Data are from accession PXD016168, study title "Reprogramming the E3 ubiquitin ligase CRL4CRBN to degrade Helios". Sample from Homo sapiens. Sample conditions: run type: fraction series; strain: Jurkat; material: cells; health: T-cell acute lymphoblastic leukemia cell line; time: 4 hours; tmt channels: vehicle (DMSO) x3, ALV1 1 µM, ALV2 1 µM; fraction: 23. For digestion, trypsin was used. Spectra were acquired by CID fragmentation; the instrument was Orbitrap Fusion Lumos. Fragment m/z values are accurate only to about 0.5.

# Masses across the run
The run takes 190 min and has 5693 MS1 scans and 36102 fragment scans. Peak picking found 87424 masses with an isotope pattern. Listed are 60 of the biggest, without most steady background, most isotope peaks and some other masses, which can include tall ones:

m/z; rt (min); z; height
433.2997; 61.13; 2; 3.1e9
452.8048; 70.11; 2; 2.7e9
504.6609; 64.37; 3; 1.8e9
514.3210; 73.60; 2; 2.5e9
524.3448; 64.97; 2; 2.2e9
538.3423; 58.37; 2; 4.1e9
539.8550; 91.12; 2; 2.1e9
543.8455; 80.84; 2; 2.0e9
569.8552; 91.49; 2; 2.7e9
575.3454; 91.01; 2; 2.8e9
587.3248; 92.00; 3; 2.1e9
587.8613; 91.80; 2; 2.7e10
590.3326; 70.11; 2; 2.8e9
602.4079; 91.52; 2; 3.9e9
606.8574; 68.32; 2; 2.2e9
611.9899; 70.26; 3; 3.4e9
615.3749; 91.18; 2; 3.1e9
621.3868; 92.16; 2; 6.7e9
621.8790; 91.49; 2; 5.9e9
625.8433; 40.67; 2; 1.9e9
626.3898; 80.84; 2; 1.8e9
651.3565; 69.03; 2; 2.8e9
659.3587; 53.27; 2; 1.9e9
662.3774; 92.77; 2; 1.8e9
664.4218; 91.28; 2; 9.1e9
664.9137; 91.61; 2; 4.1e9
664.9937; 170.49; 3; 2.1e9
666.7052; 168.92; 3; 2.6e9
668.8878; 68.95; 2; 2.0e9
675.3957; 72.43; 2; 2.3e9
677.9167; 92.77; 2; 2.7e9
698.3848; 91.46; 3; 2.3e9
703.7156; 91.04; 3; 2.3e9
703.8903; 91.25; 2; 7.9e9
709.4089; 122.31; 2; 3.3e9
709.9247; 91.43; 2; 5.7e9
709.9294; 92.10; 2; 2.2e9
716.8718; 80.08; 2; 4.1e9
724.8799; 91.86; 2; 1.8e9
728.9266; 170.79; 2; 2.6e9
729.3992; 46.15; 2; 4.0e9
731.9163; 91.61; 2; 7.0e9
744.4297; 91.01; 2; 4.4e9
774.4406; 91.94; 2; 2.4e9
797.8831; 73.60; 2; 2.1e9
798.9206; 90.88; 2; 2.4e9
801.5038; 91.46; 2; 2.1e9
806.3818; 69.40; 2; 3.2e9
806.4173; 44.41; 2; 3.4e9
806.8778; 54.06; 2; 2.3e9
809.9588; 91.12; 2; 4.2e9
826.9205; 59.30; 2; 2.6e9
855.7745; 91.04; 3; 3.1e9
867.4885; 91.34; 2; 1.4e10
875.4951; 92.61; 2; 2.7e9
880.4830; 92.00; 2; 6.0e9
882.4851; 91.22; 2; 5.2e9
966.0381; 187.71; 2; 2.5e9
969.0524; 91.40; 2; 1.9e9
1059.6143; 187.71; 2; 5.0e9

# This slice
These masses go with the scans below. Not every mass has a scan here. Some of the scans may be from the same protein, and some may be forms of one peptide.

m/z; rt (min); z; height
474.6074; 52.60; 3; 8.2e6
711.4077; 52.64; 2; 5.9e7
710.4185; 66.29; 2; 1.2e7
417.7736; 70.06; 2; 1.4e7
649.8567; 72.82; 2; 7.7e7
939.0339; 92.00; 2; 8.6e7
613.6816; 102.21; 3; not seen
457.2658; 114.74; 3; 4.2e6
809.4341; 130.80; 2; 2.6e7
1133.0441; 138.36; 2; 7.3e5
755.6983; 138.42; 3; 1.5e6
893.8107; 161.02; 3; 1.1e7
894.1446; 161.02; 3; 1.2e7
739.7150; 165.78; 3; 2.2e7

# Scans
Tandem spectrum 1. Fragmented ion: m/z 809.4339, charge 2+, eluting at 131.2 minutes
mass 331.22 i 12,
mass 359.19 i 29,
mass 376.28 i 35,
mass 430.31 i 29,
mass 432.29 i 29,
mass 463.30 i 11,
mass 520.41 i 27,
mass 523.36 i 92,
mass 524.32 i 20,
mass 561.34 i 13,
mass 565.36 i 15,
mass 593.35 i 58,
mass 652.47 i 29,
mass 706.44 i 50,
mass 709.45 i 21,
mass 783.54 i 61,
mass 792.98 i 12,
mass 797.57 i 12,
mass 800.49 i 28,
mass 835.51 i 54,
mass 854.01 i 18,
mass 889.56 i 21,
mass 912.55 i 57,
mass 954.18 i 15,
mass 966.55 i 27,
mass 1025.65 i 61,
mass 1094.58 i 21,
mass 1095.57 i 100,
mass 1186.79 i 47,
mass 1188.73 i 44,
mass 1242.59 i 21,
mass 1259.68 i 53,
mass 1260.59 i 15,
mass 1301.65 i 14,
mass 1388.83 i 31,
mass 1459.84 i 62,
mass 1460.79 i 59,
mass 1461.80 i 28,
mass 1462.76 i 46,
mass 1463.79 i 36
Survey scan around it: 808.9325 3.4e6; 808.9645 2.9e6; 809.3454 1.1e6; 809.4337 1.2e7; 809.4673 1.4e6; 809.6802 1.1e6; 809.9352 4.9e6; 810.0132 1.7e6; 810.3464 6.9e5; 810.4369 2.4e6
Top hit: [TMT6plex]-EAYLEMEFK[TMT6plex] (prob. 99%)
Source protein: Zinc finger protein 638 (ZNF638, Q14966)
Peak identities:
mass 331.22 i 12 label a1,
mass 359.19 i 29 label b1,
mass 376.28 i 35 label y1,
mass 430.31 i 29 label b2,
mass 432.29 i 29 label ?,
mass 463.30 i 11 label ?,
mass 520.41 i 27 label ?,
mass 523.36 i 92 label y2,
mass 524.32 i 20 label y2 13C,
mass 561.34 i 13 label ?,
mass 565.36 i 15 label a3,
mass 593.35 i 58 label b3,
mass 652.47 i 29 label y3,
mass 706.44 i 50 label b4,
mass 709.45 i 21 label ?,
mass 783.54 i 61 label y4,
mass 792.98 i 12 label ?,
mass 797.57 i 12 label ?,
mass 800.49 i 28 label precursor-H2O++,
mass 835.51 i 54 label b5,
mass 854.01 i 18 label ?,
mass 889.56 i 21 label ?,
mass 912.55 i 57 label y5,
mass 954.18 i 15 label ?,
mass 966.55 i 27 label b6,
mass 1025.65 i 61 label y6,
mass 1094.58 i 21 label ?,
mass 1095.57 i 100 label b7,
mass 1186.79 i 47 label ?,
mass 1188.73 i 44 label y7,
mass 1242.59 i 21 label b8,
mass 1259.68 i 53 label y8,
mass 1260.59 i 15 label y8 13C,
mass 1301.65 i 14 label ?,
mass 1388.83 i 31 label ?,
mass 1459.84 i 62 label ?,
mass 1460.79 i 59 label ?,
mass 1461.80 i 28 label ?,
mass 1462.76 i 46 label ?,
mass 1463.79 i 36 label ?

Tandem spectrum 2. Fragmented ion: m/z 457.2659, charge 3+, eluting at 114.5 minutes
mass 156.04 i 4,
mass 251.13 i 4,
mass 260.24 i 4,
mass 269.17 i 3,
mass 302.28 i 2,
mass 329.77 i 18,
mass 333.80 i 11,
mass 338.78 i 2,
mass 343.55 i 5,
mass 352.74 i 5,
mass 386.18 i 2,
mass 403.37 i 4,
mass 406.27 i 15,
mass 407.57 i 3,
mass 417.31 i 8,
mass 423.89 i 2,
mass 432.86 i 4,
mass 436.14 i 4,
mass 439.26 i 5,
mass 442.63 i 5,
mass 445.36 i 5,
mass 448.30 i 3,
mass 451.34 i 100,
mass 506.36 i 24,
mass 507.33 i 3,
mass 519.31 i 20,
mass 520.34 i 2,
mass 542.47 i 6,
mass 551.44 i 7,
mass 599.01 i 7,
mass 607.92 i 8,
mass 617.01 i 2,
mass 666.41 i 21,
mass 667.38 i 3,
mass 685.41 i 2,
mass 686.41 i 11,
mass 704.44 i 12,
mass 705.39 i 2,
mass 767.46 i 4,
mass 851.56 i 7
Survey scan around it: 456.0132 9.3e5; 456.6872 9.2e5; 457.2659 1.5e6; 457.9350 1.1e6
Top hit: [TMT6plex]-IYPTFLHLH (prob. 99%)
Source protein: FACT complex subunit SSRP1 (SSRP1, Q08945)
Peak identities:
mass 156.04 i 4 label y1,
mass 251.13 i 4 label ?,
mass 260.24 i 4 label y4++,
mass 269.17 i 3 label y2,
mass 302.28 i 2 label ?,
mass 329.77 i 18 label ?,
mass 333.80 i 11 label y5++,
mass 338.78 i 2 label ?,
mass 343.55 i 5 label ?,
mass 352.74 i 5 label b4++,
mass 386.18 i 2 label ?,
mass 403.37 i 4 label ?,
mass 406.27 i 15 label y3,
mass 407.57 i 3 label ?,
mass 417.31 i 8 label b5-H2O++,
mass 423.89 i 2 label ?,
mass 432.86 i 4 label y7++,
mass 436.14 i 4 label ?,
mass 439.26 i 5 label ?,
mass 442.63 i 5 label ?,
mass 445.36 i 5 label ?,
mass 448.30 i 3 label ?,
mass 451.34 i 100 label precursor-H2O+++,
mass 506.36 i 24 label b2,
mass 507.33 i 3 label b2 13C,
mass 519.31 i 20 label y4,
mass 520.34 i 2 label y4 13C,
mass 542.47 i 6 label b7-H2O++,
mass 551.44 i 7 label b7++,
mass 599.01 i 7 label b8-H2O++,
mass 607.92 i 8 label b8++,
mass 617.01 i 2 label ?,
mass 666.41 i 21 label y5,
mass 667.38 i 3 label y5 13C,
mass 685.41 i 2 label ?,
mass 686.41 i 11 label b4-H2O,
mass 704.44 i 12 label b4,
mass 705.39 i 2 label b4 13C,
mass 767.46 i 4 label y6,
mass 851.56 i 7 label b5

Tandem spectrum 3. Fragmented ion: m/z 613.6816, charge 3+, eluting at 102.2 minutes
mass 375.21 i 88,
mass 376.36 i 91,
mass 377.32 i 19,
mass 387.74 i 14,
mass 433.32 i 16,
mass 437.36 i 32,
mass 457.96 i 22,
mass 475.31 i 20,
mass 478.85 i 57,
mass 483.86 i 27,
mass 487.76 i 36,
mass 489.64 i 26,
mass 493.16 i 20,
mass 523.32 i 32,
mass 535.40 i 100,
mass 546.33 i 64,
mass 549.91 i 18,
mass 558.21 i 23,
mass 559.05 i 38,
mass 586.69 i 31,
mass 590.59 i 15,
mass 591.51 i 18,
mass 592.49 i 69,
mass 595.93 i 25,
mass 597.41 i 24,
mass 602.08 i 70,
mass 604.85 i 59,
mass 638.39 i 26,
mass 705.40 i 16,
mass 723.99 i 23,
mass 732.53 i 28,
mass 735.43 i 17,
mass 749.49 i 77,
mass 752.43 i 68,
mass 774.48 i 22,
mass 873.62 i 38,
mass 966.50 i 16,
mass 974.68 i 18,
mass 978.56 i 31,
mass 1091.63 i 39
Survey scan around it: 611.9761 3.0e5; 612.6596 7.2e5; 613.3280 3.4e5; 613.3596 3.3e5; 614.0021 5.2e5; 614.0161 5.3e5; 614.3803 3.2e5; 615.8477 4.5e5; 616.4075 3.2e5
Top hit: [TMT6plex]-SSTVGLVTLNDM[Oxidation]K[TMT6plex] (prob. 99%)
Source protein: Protein FAM50A (FAM50A, Q14320) (or a close relative)
Peak identities:
mass 375.21 i 88 label ?,
mass 376.36 i 91 label y1,
mass 377.32 i 19 label y1 13C,
mass 387.74 i 14 label b6++,
mass 433.32 i 16 label y5++,
mass 437.36 i 32 label b7++,
mass 457.96 i 22 label ?,
mass 475.31 i 20 label ?,
mass 478.85 i 57 label b8-H2O++,
mass 483.86 i 27 label y6++,
mass 487.76 i 36 label b8++,
mass 489.64 i 26 label ?,
mass 493.16 i 20 label ?,
mass 523.32 i 32 label y2,
mass 535.40 i 100 label b9-H2O++,
mass 546.33 i 64 label ?,
mass 549.91 i 18 label ?,
mass 558.21 i 23 label ?,
mass 559.05 i 38 label ?,
mass 586.69 i 31 label ?,
mass 590.59 i 15 label ?,
mass 591.51 i 18 label ?,
mass 592.49 i 69 label b10-H2O++,
mass 595.93 i 25 label ?,
mass 597.41 i 24 label ?,
mass 602.08 i 70 label ?,
mass 604.85 i 59 label ?,
mass 638.39 i 26 label y3,
mass 705.40 i 16 label ?,
mass 723.99 i 23 label ?,
mass 732.53 i 28 label b12++,
mass 735.43 i 17 label y4-NH3,
mass 749.49 i 77 label ?,
mass 752.43 i 68 label y4,
mass 774.48 i 22 label b6,
mass 873.62 i 38 label b7,
mass 966.50 i 16 label y6,
mass 974.68 i 18 label b8,
mass 978.56 i 31 label ?,
mass 1091.63 i 39 label ?

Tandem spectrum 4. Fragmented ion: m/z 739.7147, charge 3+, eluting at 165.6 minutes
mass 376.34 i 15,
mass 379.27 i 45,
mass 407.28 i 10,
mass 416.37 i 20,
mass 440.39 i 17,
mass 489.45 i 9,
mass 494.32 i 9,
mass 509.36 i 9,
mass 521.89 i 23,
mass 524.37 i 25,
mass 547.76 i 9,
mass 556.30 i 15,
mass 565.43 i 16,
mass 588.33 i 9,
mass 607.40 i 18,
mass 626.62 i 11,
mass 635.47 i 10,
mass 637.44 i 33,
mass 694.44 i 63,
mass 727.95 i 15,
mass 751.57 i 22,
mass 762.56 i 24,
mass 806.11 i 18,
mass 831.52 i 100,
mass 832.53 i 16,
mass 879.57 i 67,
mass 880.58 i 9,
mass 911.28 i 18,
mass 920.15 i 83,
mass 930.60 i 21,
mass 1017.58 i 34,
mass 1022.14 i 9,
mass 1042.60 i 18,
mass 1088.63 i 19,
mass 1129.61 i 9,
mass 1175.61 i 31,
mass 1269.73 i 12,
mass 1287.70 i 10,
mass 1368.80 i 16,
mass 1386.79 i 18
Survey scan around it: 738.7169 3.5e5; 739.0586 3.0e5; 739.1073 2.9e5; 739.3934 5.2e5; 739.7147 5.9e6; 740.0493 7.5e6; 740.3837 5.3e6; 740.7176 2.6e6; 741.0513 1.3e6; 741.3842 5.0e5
Top hit: [TMT6plex]-FFLNQYSASVHSLDGFR (prob. 99%)
Source protein: Acidic fibroblast growth factor intracellular-binding protein (FIBP, O43427)
Peak identities:
mass 376.34 i 15 label b4++,
mass 379.27 i 45 label y3,
mass 407.28 i 10 label ?,
mass 416.37 i 20 label y7++,
mass 440.39 i 17 label b5++,
mass 489.45 i 9 label ?,
mass 494.32 i 9 label y4,
mass 509.36 i 9 label y9++,
mass 521.89 i 23 label ?,
mass 524.37 i 25 label b2,
mass 547.76 i 9 label ?,
mass 556.30 i 15 label ?,
mass 565.43 i 16 label y15+++ or b7++,
mass 588.33 i 9 label y11++,
mass 607.40 i 18 label y5,
mass 626.62 i 11 label ?,
mass 635.47 i 10 label b9-H2O++,
mass 637.44 i 33 label b3,
mass 694.44 i 63 label y6,
mass 727.95 i 15 label ?,
mass 751.57 i 22 label b4,
mass 762.56 i 24 label b11++,
mass 806.11 i 18 label b12++,
mass 831.52 i 100 label y7,
mass 832.53 i 16 label y7 13C,
mass 879.57 i 67 label b5,
mass 880.58 i 9 label b5 13C,
mass 911.28 i 18 label b14-H2O++,
mass 920.15 i 83 label b14++,
mass 930.60 i 21 label y8,
mass 1017.58 i 34 label y9,
mass 1022.14 i 9 label b16++,
mass 1042.60 i 18 label b6,
mass 1088.63 i 19 label y10,
mass 1129.61 i 9 label b7,
mass 1175.61 i 31 label y11,
mass 1269.73 i 12 label b9-H2O,
mass 1287.70 i 10 label b9,
mass 1368.80 i 16 label b10-H2O,
mass 1386.79 i 18 label b10

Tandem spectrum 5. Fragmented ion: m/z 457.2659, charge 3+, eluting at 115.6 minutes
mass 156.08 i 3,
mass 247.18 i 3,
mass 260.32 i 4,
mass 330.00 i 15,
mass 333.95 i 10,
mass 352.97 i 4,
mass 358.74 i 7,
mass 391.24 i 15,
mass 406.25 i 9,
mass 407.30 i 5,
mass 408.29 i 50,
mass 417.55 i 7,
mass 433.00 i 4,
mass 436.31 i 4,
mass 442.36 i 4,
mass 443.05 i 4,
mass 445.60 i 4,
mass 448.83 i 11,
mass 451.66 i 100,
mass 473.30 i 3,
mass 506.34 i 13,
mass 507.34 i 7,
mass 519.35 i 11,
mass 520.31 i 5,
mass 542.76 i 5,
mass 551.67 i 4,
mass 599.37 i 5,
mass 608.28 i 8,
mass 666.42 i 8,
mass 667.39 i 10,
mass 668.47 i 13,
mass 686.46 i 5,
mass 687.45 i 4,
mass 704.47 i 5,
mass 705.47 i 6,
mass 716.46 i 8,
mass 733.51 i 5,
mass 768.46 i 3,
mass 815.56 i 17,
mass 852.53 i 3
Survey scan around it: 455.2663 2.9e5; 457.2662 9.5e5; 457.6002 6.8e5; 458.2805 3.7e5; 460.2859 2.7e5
The same precursor as scan 2. The peaks in common include that scan's b4++, y1, y3, y4, y4++, y5, y5++ and y7++.
Top hit: [TMT6plex]-IYPTFLHLH (prob. 99%)
Source protein: FACT complex subunit SSRP1 (SSRP1, Q08945)
Peak identities:
mass 156.08 i 3 label y1,
mass 247.18 i 3 label ?,
mass 260.32 i 4 label y4++,
mass 330.00 i 15 label ?,
mass 333.95 i 10 label y5++,
mass 352.97 i 4 label b4++,
mass 358.74 i 7 label ?,
mass 391.24 i 15 label ?,
mass 406.25 i 9 label y3,
mass 407.30 i 5 label ?,
mass 408.29 i 50 label ?,
mass 417.55 i 7 label ?,
mass 433.00 i 4 label y7++,
mass 436.31 i 4 label ?,
mass 442.36 i 4 label ?,
mass 443.05 i 4 label ?,
mass 445.60 i 4 label ?,
mass 448.83 i 11 label ?,
mass 451.66 i 100 label precursor-H2O+++,
mass 473.30 i 3 label ?,
mass 506.34 i 13 label b2,
mass 507.34 i 7 label ?,
mass 519.35 i 11 label y4,
mass 520.31 i 5 label ?,
mass 542.76 i 5 label ?,
mass 551.67 i 4 label ?,
mass 599.37 i 5 label ?,
mass 608.28 i 8 label ?,
mass 666.42 i 8 label y5,
mass 667.39 i 10 label ?,
mass 668.47 i 13 label ?,
mass 686.46 i 5 label b4-H2O,
mass 687.45 i 4 label ?,
mass 704.47 i 5 label b4,
mass 705.47 i 6 label ?,
mass 716.46 i 8 label ?,
mass 733.51 i 5 label ?,
mass 768.46 i 3 label ?,
mass 815.56 i 17 label ?,
mass 852.53 i 3 label ?

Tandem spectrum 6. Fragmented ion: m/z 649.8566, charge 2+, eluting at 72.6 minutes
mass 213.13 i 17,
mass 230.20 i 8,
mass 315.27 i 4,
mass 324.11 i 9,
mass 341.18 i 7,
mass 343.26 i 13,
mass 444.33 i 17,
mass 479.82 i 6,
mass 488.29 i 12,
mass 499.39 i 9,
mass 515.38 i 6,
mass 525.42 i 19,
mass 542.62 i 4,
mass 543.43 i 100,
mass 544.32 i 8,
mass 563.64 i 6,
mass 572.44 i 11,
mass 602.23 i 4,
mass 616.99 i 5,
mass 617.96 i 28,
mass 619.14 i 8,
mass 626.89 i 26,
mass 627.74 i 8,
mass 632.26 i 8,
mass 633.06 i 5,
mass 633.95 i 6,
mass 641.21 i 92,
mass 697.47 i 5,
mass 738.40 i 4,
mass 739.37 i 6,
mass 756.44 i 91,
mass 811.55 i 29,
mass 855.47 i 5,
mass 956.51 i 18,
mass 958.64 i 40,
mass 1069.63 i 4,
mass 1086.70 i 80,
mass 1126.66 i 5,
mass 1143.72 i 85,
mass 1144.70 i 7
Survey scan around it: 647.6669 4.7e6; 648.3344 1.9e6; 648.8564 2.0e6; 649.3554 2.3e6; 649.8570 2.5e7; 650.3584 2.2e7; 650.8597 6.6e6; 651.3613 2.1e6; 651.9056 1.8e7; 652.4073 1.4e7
Top hit: [TMT6plex]-ITVPGNFQGH (prob. 99%)
Source protein: FACT complex subunit SSRP1 (SSRP1, Q08945)
Peak identities:
mass 213.13 i 17 label y2,
mass 230.20 i 8 label ?,
mass 315.27 i 4 label a1,
mass 324.11 i 9 label y3-NH3,
mass 341.18 i 7 label y3,
mass 343.26 i 13 label b1,
mass 444.33 i 17 label b2,
mass 479.82 i 6 label ?,
mass 488.29 i 12 label y4,
mass 499.39 i 9 label ?,
mass 515.38 i 6 label a3,
mass 525.42 i 19 label b3-H2O,
mass 542.62 i 4 label ?,
mass 543.43 i 100 label b3,
mass 544.32 i 8 label b3 13C,
mass 563.64 i 6 label ?,
mass 572.44 i 11 label ?,
mass 602.23 i 4 label y5,
mass 616.99 i 5 label ?,
mass 617.96 i 28 label ?,
mass 619.14 i 8 label ?,
mass 626.89 i 26 label ?,
mass 627.74 i 8 label ?,
mass 632.26 i 8 label ?,
mass 633.06 i 5 label ?,
mass 633.95 i 6 label ?,
mass 641.21 i 92 label precursor-H2O++,
mass 697.47 i 5 label b5,
mass 738.40 i 4 label y7-H2O,
mass 739.37 i 6 label y7-NH3,
mass 756.44 i 91 label y7,
mass 811.55 i 29 label b6,
mass 855.47 i 5 label y8,
mass 956.51 i 18 label y9,
mass 958.64 i 40 label b7,
mass 1069.63 i 4 label b8-NH3,
mass 1086.70 i 80 label b8,
mass 1126.66 i 5 label b9-NH3,
mass 1143.72 i 85 label b9,
mass 1144.70 i 7 label b9 13C

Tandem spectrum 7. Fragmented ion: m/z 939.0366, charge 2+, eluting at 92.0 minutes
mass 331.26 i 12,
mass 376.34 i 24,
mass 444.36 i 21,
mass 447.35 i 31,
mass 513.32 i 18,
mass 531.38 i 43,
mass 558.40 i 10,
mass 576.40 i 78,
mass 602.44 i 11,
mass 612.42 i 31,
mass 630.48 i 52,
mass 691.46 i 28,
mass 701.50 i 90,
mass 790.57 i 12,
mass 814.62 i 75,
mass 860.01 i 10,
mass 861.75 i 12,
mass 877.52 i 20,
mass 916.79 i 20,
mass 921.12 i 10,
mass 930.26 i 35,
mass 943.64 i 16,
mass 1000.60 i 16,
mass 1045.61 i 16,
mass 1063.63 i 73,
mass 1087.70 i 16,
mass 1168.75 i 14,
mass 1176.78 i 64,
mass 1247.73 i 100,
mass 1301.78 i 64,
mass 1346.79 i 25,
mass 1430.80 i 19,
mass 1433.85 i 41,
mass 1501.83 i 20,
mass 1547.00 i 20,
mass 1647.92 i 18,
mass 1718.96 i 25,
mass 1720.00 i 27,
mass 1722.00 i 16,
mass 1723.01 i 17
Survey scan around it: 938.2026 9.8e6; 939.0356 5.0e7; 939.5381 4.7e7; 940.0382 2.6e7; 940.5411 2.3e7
Top hit: [TMT6plex]-TLSVAIEGSVDEAK[TMT6plex] (prob. 99%)
Source protein: THO complex subunit 5 (THOC5, Q13769)
Peak identities:
mass 331.26 i 12 label b1,
mass 376.34 i 24 label y1,
mass 444.36 i 21 label b2,
mass 447.35 i 31 label y2,
mass 513.32 i 18 label b3-H2O,
mass 531.38 i 43 label b3,
mass 558.40 i 10 label y3-H2O,
mass 576.40 i 78 label y3,
mass 602.44 i 11 label a4,
mass 612.42 i 31 label b4-H2O,
mass 630.48 i 52 label b4,
mass 691.46 i 28 label y4,
mass 701.50 i 90 label b5,
mass 790.57 i 12 label y5,
mass 814.62 i 75 label b6,
mass 860.01 i 10 label ?,
mass 861.75 i 12 label ?,
mass 877.52 i 20 label y6,
mass 916.79 i 20 label ?,
mass 921.12 i 10 label ?,
mass 930.26 i 35 label precursor-H2O++,
mass 943.64 i 16 label b7,
mass 1000.60 i 16 label b8,
mass 1045.61 i 16 label y8-H2O,
mass 1063.63 i 73 label y8,
mass 1087.70 i 16 label b9,
mass 1168.75 i 14 label b10-H2O,
mass 1176.78 i 64 label y9,
mass 1247.73 i 100 label y10,
mass 1301.78 i 64 label b11,
mass 1346.79 i 25 label y11,
mass 1430.80 i 19 label b12,
mass 1433.85 i 41 label y12,
mass 1501.83 i 20 label b13,
mass 1547.00 i 20 label y13,
mass 1647.92 i 18 label ?,
mass 1718.96 i 25 label ?,
mass 1720.00 i 27 label ?,
mass 1722.00 i 16 label ?,
mass 1723.01 i 17 label ?

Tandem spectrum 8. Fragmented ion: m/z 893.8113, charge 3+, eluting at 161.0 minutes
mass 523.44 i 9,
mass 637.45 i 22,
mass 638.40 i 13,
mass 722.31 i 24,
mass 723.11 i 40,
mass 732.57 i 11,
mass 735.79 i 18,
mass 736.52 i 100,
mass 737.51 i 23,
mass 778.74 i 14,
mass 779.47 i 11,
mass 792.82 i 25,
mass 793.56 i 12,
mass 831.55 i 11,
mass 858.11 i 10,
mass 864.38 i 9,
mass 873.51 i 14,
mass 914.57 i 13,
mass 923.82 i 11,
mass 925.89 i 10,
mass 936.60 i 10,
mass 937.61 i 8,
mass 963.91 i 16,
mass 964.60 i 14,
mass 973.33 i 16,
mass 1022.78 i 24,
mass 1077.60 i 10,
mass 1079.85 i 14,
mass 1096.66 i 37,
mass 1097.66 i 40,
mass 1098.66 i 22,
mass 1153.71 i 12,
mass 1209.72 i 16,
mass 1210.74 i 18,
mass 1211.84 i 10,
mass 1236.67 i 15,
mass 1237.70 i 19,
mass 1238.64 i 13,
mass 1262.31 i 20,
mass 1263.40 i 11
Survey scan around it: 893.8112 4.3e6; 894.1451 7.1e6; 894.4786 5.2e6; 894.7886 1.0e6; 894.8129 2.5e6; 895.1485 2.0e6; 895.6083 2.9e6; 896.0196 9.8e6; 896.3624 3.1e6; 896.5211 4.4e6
Top hit: [TMT6plex]-GLQGFVGSTC[Carbamidomethyl]PHIC[Carbamidomethyl]TVVNFK[TMT6plex] (prob. 90%)
Source protein: Constitutive coactivator of peroxisome proliferator-activated receptor gamma (FAM120B, Q96EK7)
Peak identities:
mass 523.44 i 9 label y2,
mass 637.45 i 22 label y3,
mass 638.40 i 13 label ?,
mass 722.31 i 24 label y10++,
mass 723.11 i 40 label ?,
mass 732.57 i 11 label b5,
mass 735.79 i 18 label b12++,
mass 736.52 i 100 label y4,
mass 737.51 i 23 label y4 13C,
mass 778.74 i 14 label ?,
mass 779.47 i 11 label ?,
mass 792.82 i 25 label ?,
mass 793.56 i 12 label y11-H2O++,
mass 831.55 i 11 label b6,
mass 858.11 i 10 label ?,
mass 864.38 i 9 label ?,
mass 873.51 i 14 label ?,
mass 914.57 i 13 label ?,
mass 923.82 i 11 label ?,
mass 925.89 i 10 label ?,
mass 936.60 i 10 label y6,
mass 937.61 i 8 label ?,
mass 963.91 i 16 label ?,
mass 964.60 i 14 label ?,
mass 973.33 i 16 label ?,
mass 1022.78 i 24 label ?,
mass 1077.60 i 10 label ?,
mass 1079.85 i 14 label ?,
mass 1096.66 i 37 label y7,
mass 1097.66 i 40 label ?,
mass 1098.66 i 22 label ?,
mass 1153.71 i 12 label ?,
mass 1209.72 i 16 label y8,
mass 1210.74 i 18 label ?,
mass 1211.84 i 10 label ?,
mass 1236.67 i 15 label b10,
mass 1237.70 i 19 label ?,
mass 1238.64 i 13 label ?,
mass 1262.31 i 20 label ?,
mass 1263.40 i 11 label ?

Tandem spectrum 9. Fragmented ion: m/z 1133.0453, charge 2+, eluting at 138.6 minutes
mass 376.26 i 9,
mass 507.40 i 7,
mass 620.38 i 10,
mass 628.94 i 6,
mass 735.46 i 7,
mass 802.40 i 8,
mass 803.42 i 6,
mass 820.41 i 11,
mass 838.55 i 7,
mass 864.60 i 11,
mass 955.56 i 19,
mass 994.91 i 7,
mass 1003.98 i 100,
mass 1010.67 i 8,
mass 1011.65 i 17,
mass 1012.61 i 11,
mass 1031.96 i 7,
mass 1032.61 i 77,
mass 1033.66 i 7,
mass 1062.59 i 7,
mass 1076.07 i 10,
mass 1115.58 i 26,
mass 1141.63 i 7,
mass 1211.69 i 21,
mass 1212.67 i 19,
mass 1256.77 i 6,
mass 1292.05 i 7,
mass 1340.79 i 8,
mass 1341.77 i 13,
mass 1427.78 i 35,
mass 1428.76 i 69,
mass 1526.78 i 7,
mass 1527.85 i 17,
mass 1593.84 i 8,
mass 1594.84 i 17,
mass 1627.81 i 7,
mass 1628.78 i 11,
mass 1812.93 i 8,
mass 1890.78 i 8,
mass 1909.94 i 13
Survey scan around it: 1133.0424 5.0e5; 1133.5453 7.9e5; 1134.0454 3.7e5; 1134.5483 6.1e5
Top hit: DSGPPPSTVSEAEFEDIMK[TMT6plex] (prob. 99%)
Source protein: Cleavage and polyadenylation specificity factor subunit 7 (CPSF7, Q8N684)
Peak identities:
mass 376.26 i 9 label y1,
mass 507.40 i 7 label y2,
mass 620.38 i 10 label b7-H2O or y3,
mass 628.94 i 6 label ?,
mass 735.46 i 7 label y4,
mass 802.40 i 8 label ?,
mass 803.42 i 6 label ?,
mass 820.41 i 11 label b9-H2O,
mass 838.55 i 7 label b9,
mass 864.60 i 11 label y5,
mass 955.56 i 19 label ?,
mass 994.91 i 7 label ?,
mass 1003.98 i 100 label y16++,
mass 1010.67 i 8 label ?,
mass 1011.65 i 17 label y6,
mass 1012.61 i 11 label y6 13C,
mass 1031.96 i 7 label y17++,
mass 1032.61 i 77 label ?,
mass 1033.66 i 7 label ?,
mass 1062.59 i 7 label ?,
mass 1076.07 i 10 label ?,
mass 1115.58 i 26 label ?,
mass 1141.63 i 7 label ?,
mass 1211.69 i 21 label y8,
mass 1212.67 i 19 label y8 13C,
mass 1256.77 i 6 label ?,
mass 1292.05 i 7 label ?,
mass 1340.79 i 8 label y9,
mass 1341.77 i 13 label ?,
mass 1427.78 i 35 label y10,
mass 1428.76 i 69 label ?,
mass 1526.78 i 7 label y11,
mass 1527.85 i 17 label ?,
mass 1593.84 i 8 label ?,
mass 1594.84 i 17 label ?,
mass 1627.81 i 7 label ?,
mass 1628.78 i 11 label ?,
mass 1812.93 i 8 label ?,
mass 1890.78 i 8 label ?,
mass 1909.94 i 13 label ?

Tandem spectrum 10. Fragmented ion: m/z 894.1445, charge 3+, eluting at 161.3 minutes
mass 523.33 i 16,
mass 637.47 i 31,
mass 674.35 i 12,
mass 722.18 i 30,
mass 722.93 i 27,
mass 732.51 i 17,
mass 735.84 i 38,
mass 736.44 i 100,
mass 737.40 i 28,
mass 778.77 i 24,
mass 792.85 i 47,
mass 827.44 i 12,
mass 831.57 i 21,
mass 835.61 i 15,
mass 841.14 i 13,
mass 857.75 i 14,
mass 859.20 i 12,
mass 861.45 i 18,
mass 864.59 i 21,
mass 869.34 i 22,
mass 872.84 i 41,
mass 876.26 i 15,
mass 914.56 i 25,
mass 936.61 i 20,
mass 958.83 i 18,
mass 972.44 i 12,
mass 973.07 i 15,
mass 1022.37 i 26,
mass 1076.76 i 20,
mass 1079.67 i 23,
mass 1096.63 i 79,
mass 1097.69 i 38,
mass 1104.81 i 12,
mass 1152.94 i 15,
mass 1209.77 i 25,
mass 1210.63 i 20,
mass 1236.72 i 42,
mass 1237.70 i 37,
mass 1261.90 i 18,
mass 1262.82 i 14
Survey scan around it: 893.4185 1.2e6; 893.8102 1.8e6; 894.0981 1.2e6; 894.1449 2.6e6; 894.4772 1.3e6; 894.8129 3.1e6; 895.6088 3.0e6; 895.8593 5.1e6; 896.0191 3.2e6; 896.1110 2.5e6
Top hit: [TMT6plex]-GLQGFVGSTC[Carbamidomethyl]PHIC[Carbamidomethyl]TVVNFK[TMT6plex] as its M+1 isotope (prob. 99%)
Source protein: Constitutive coactivator of peroxisome proliferator-activated receptor gamma (FAM120B, Q96EK7)
Peak identities:
mass 523.33 i 16 label y2,
mass 637.47 i 31 label y3,
mass 674.35 i 12 label ?,
mass 722.18 i 30 label ?,
mass 722.93 i 27 label ?,
mass 732.51 i 17 label b5,
mass 735.84 i 38 label b12++,
mass 736.44 i 100 label y4,
mass 737.40 i 28 label y4 13C,
mass 778.77 i 24 label ?,
mass 792.85 i 47 label b13++,
mass 827.44 i 12 label ?,
mass 831.57 i 21 label b6,
mass 835.61 i 15 label y5,
mass 841.14 i 13 label ?,
mass 857.75 i 14 label ?,
mass 859.20 i 12 label ?,
mass 861.45 i 18 label ?,
mass 864.59 i 21 label ?,
mass 869.34 i 22 label ?,
mass 872.84 i 41 label b14++,
mass 876.26 i 15 label ?,
mass 914.56 i 25 label ?,
mass 936.61 i 20 label y6,
mass 958.83 i 18 label ?,
mass 972.44 i 12 label b16++,
mass 973.07 i 15 label ?,
mass 1022.37 i 26 label b17++,
mass 1076.76 i 20 label y17++ or b9,
mass 1079.67 i 23 label ?,
mass 1096.63 i 79 label y7,
mass 1097.69 i 38 label y7 13C,
mass 1104.81 i 12 label ?,
mass 1152.94 i 15 label b19++,
mass 1209.77 i 25 label y8,
mass 1210.63 i 20 label y8 13C,
mass 1236.72 i 42 label b10,
mass 1237.70 i 37 label b10 13C,
mass 1261.90 i 18 label ?,
mass 1262.82 i 14 label ?

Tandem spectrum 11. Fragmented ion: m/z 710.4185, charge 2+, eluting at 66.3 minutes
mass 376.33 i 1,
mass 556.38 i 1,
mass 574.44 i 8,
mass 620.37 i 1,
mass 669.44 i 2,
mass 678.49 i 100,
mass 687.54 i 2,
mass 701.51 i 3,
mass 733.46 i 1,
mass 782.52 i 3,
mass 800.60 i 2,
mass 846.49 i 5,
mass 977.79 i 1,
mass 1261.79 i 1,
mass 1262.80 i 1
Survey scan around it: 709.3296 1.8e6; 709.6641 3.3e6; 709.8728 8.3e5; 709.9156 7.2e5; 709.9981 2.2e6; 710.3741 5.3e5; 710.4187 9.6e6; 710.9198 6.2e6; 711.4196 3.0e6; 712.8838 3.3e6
Top hit: [TMT6plex]-GM[Oxidation]GELLPTK[TMT6plex] (prob. 99%)
Source protein: Pumilio homolog 2 (PUM2, Q8TB72)
Peak identities:
mass 376.33 i 1 label y1,
mass 556.38 i 1 label y3-H2O,
mass 574.44 i 8 label y3,
mass 620.37 i 1 label b4,
mass 669.44 i 2 label ?,
mass 678.49 i 100 label ?,
mass 687.54 i 2 label ?,
mass 701.51 i 3 label precursor-H2O++,
mass 733.46 i 1 label b5,
mass 782.52 i 3 label y5-H2O,
mass 800.60 i 2 label ?,
mass 846.49 i 5 label b6,
mass 977.79 i 1 label ?,
mass 1261.79 i 1 label ?,
mass 1262.80 i 1 label ?

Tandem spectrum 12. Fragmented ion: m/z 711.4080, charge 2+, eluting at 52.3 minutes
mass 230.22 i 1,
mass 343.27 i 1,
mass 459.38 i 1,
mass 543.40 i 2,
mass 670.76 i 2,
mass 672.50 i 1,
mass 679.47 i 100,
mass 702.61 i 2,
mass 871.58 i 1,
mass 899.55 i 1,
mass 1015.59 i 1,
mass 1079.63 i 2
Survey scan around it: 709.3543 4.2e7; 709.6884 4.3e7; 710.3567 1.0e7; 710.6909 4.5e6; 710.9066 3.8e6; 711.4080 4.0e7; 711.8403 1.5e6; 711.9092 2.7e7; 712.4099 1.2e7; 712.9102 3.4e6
Top hit: [TMT6plex]-IAEENIM[Oxidation]K[TMT6plex] (prob. 90%)
Source protein: Protein FAM50A (FAM50A, Q14320)
Peak identities:
mass 230.22 i 1 label ?,
mass 343.27 i 1 label b1,
mass 459.38 i 1 label ?,
mass 543.40 i 2 label b3,
mass 670.76 i 2 label ?,
mass 672.50 i 1 label b4,
mass 679.47 i 100 label ?,
mass 702.61 i 2 label precursor-H2O++,
mass 871.58 i 1 label ?,
mass 899.55 i 1 label b6,
mass 1015.59 i 1 label ?,
mass 1079.63 i 2 label ?

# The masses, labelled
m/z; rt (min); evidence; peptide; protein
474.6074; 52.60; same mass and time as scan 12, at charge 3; [TMT6plex]-IAEENIM[Oxidation]K[TMT6plex]; FAM50A
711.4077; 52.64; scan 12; [TMT6plex]-IAEENIM[Oxidation]K[TMT6plex]; FAM50A
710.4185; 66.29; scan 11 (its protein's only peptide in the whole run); [TMT6plex]-GM[Oxidation]GELLPTK[TMT6plex]; PUM2 (rests on one peptide)
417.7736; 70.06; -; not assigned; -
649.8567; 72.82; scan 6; [TMT6plex]-ITVPGNFQGH; SSRP1
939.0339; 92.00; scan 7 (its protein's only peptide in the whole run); [TMT6plex]-TLSVAIEGSVDEAK[TMT6plex]; THOC5 (rests on one peptide)
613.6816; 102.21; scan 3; [TMT6plex]-SSTVGLVTLNDM[Oxidation]K[TMT6plex]; FAM50A (or a close relative)
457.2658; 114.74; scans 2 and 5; [TMT6plex]-IYPTFLHLH; SSRP1
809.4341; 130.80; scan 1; [TMT6plex]-EAYLEMEFK[TMT6plex]; ZNF638
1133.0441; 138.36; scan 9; DSGPPPSTVSEAEFEDIMK[TMT6plex]; CPSF7
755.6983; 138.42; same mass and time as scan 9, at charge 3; DSGPPPSTVSEAEFEDIMK[TMT6plex]; CPSF7
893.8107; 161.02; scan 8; [TMT6plex]-GLQGFVGSTC[Carbamidomethyl]PHIC[Carbamidomethyl]TVVNFK[TMT6plex]; FAM120B
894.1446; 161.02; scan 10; [TMT6plex]-GLQGFVGSTC[Carbamidomethyl]PHIC[Carbamidomethyl]TVVNFK[TMT6plex] as its M+1 isotope; FAM120B
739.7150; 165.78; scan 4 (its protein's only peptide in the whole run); [TMT6plex]-FFLNQYSASVHSLDGFR; FIBP (rests on one peptide)

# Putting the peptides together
- Scans 2, 5 and 6: 2 peptides of FACT complex subunit SSRP1 (SSRP1, Q08945). These scans cover residues 218-226 and 326-335 of its 709 residues.
- Scans 3 and 12: 2 peptides of Protein FAM50A (FAM50A, Q14320). These scans cover residues 35-42 and 62-74 of its 339 residues. 1 of the peptides could also come from a close relative.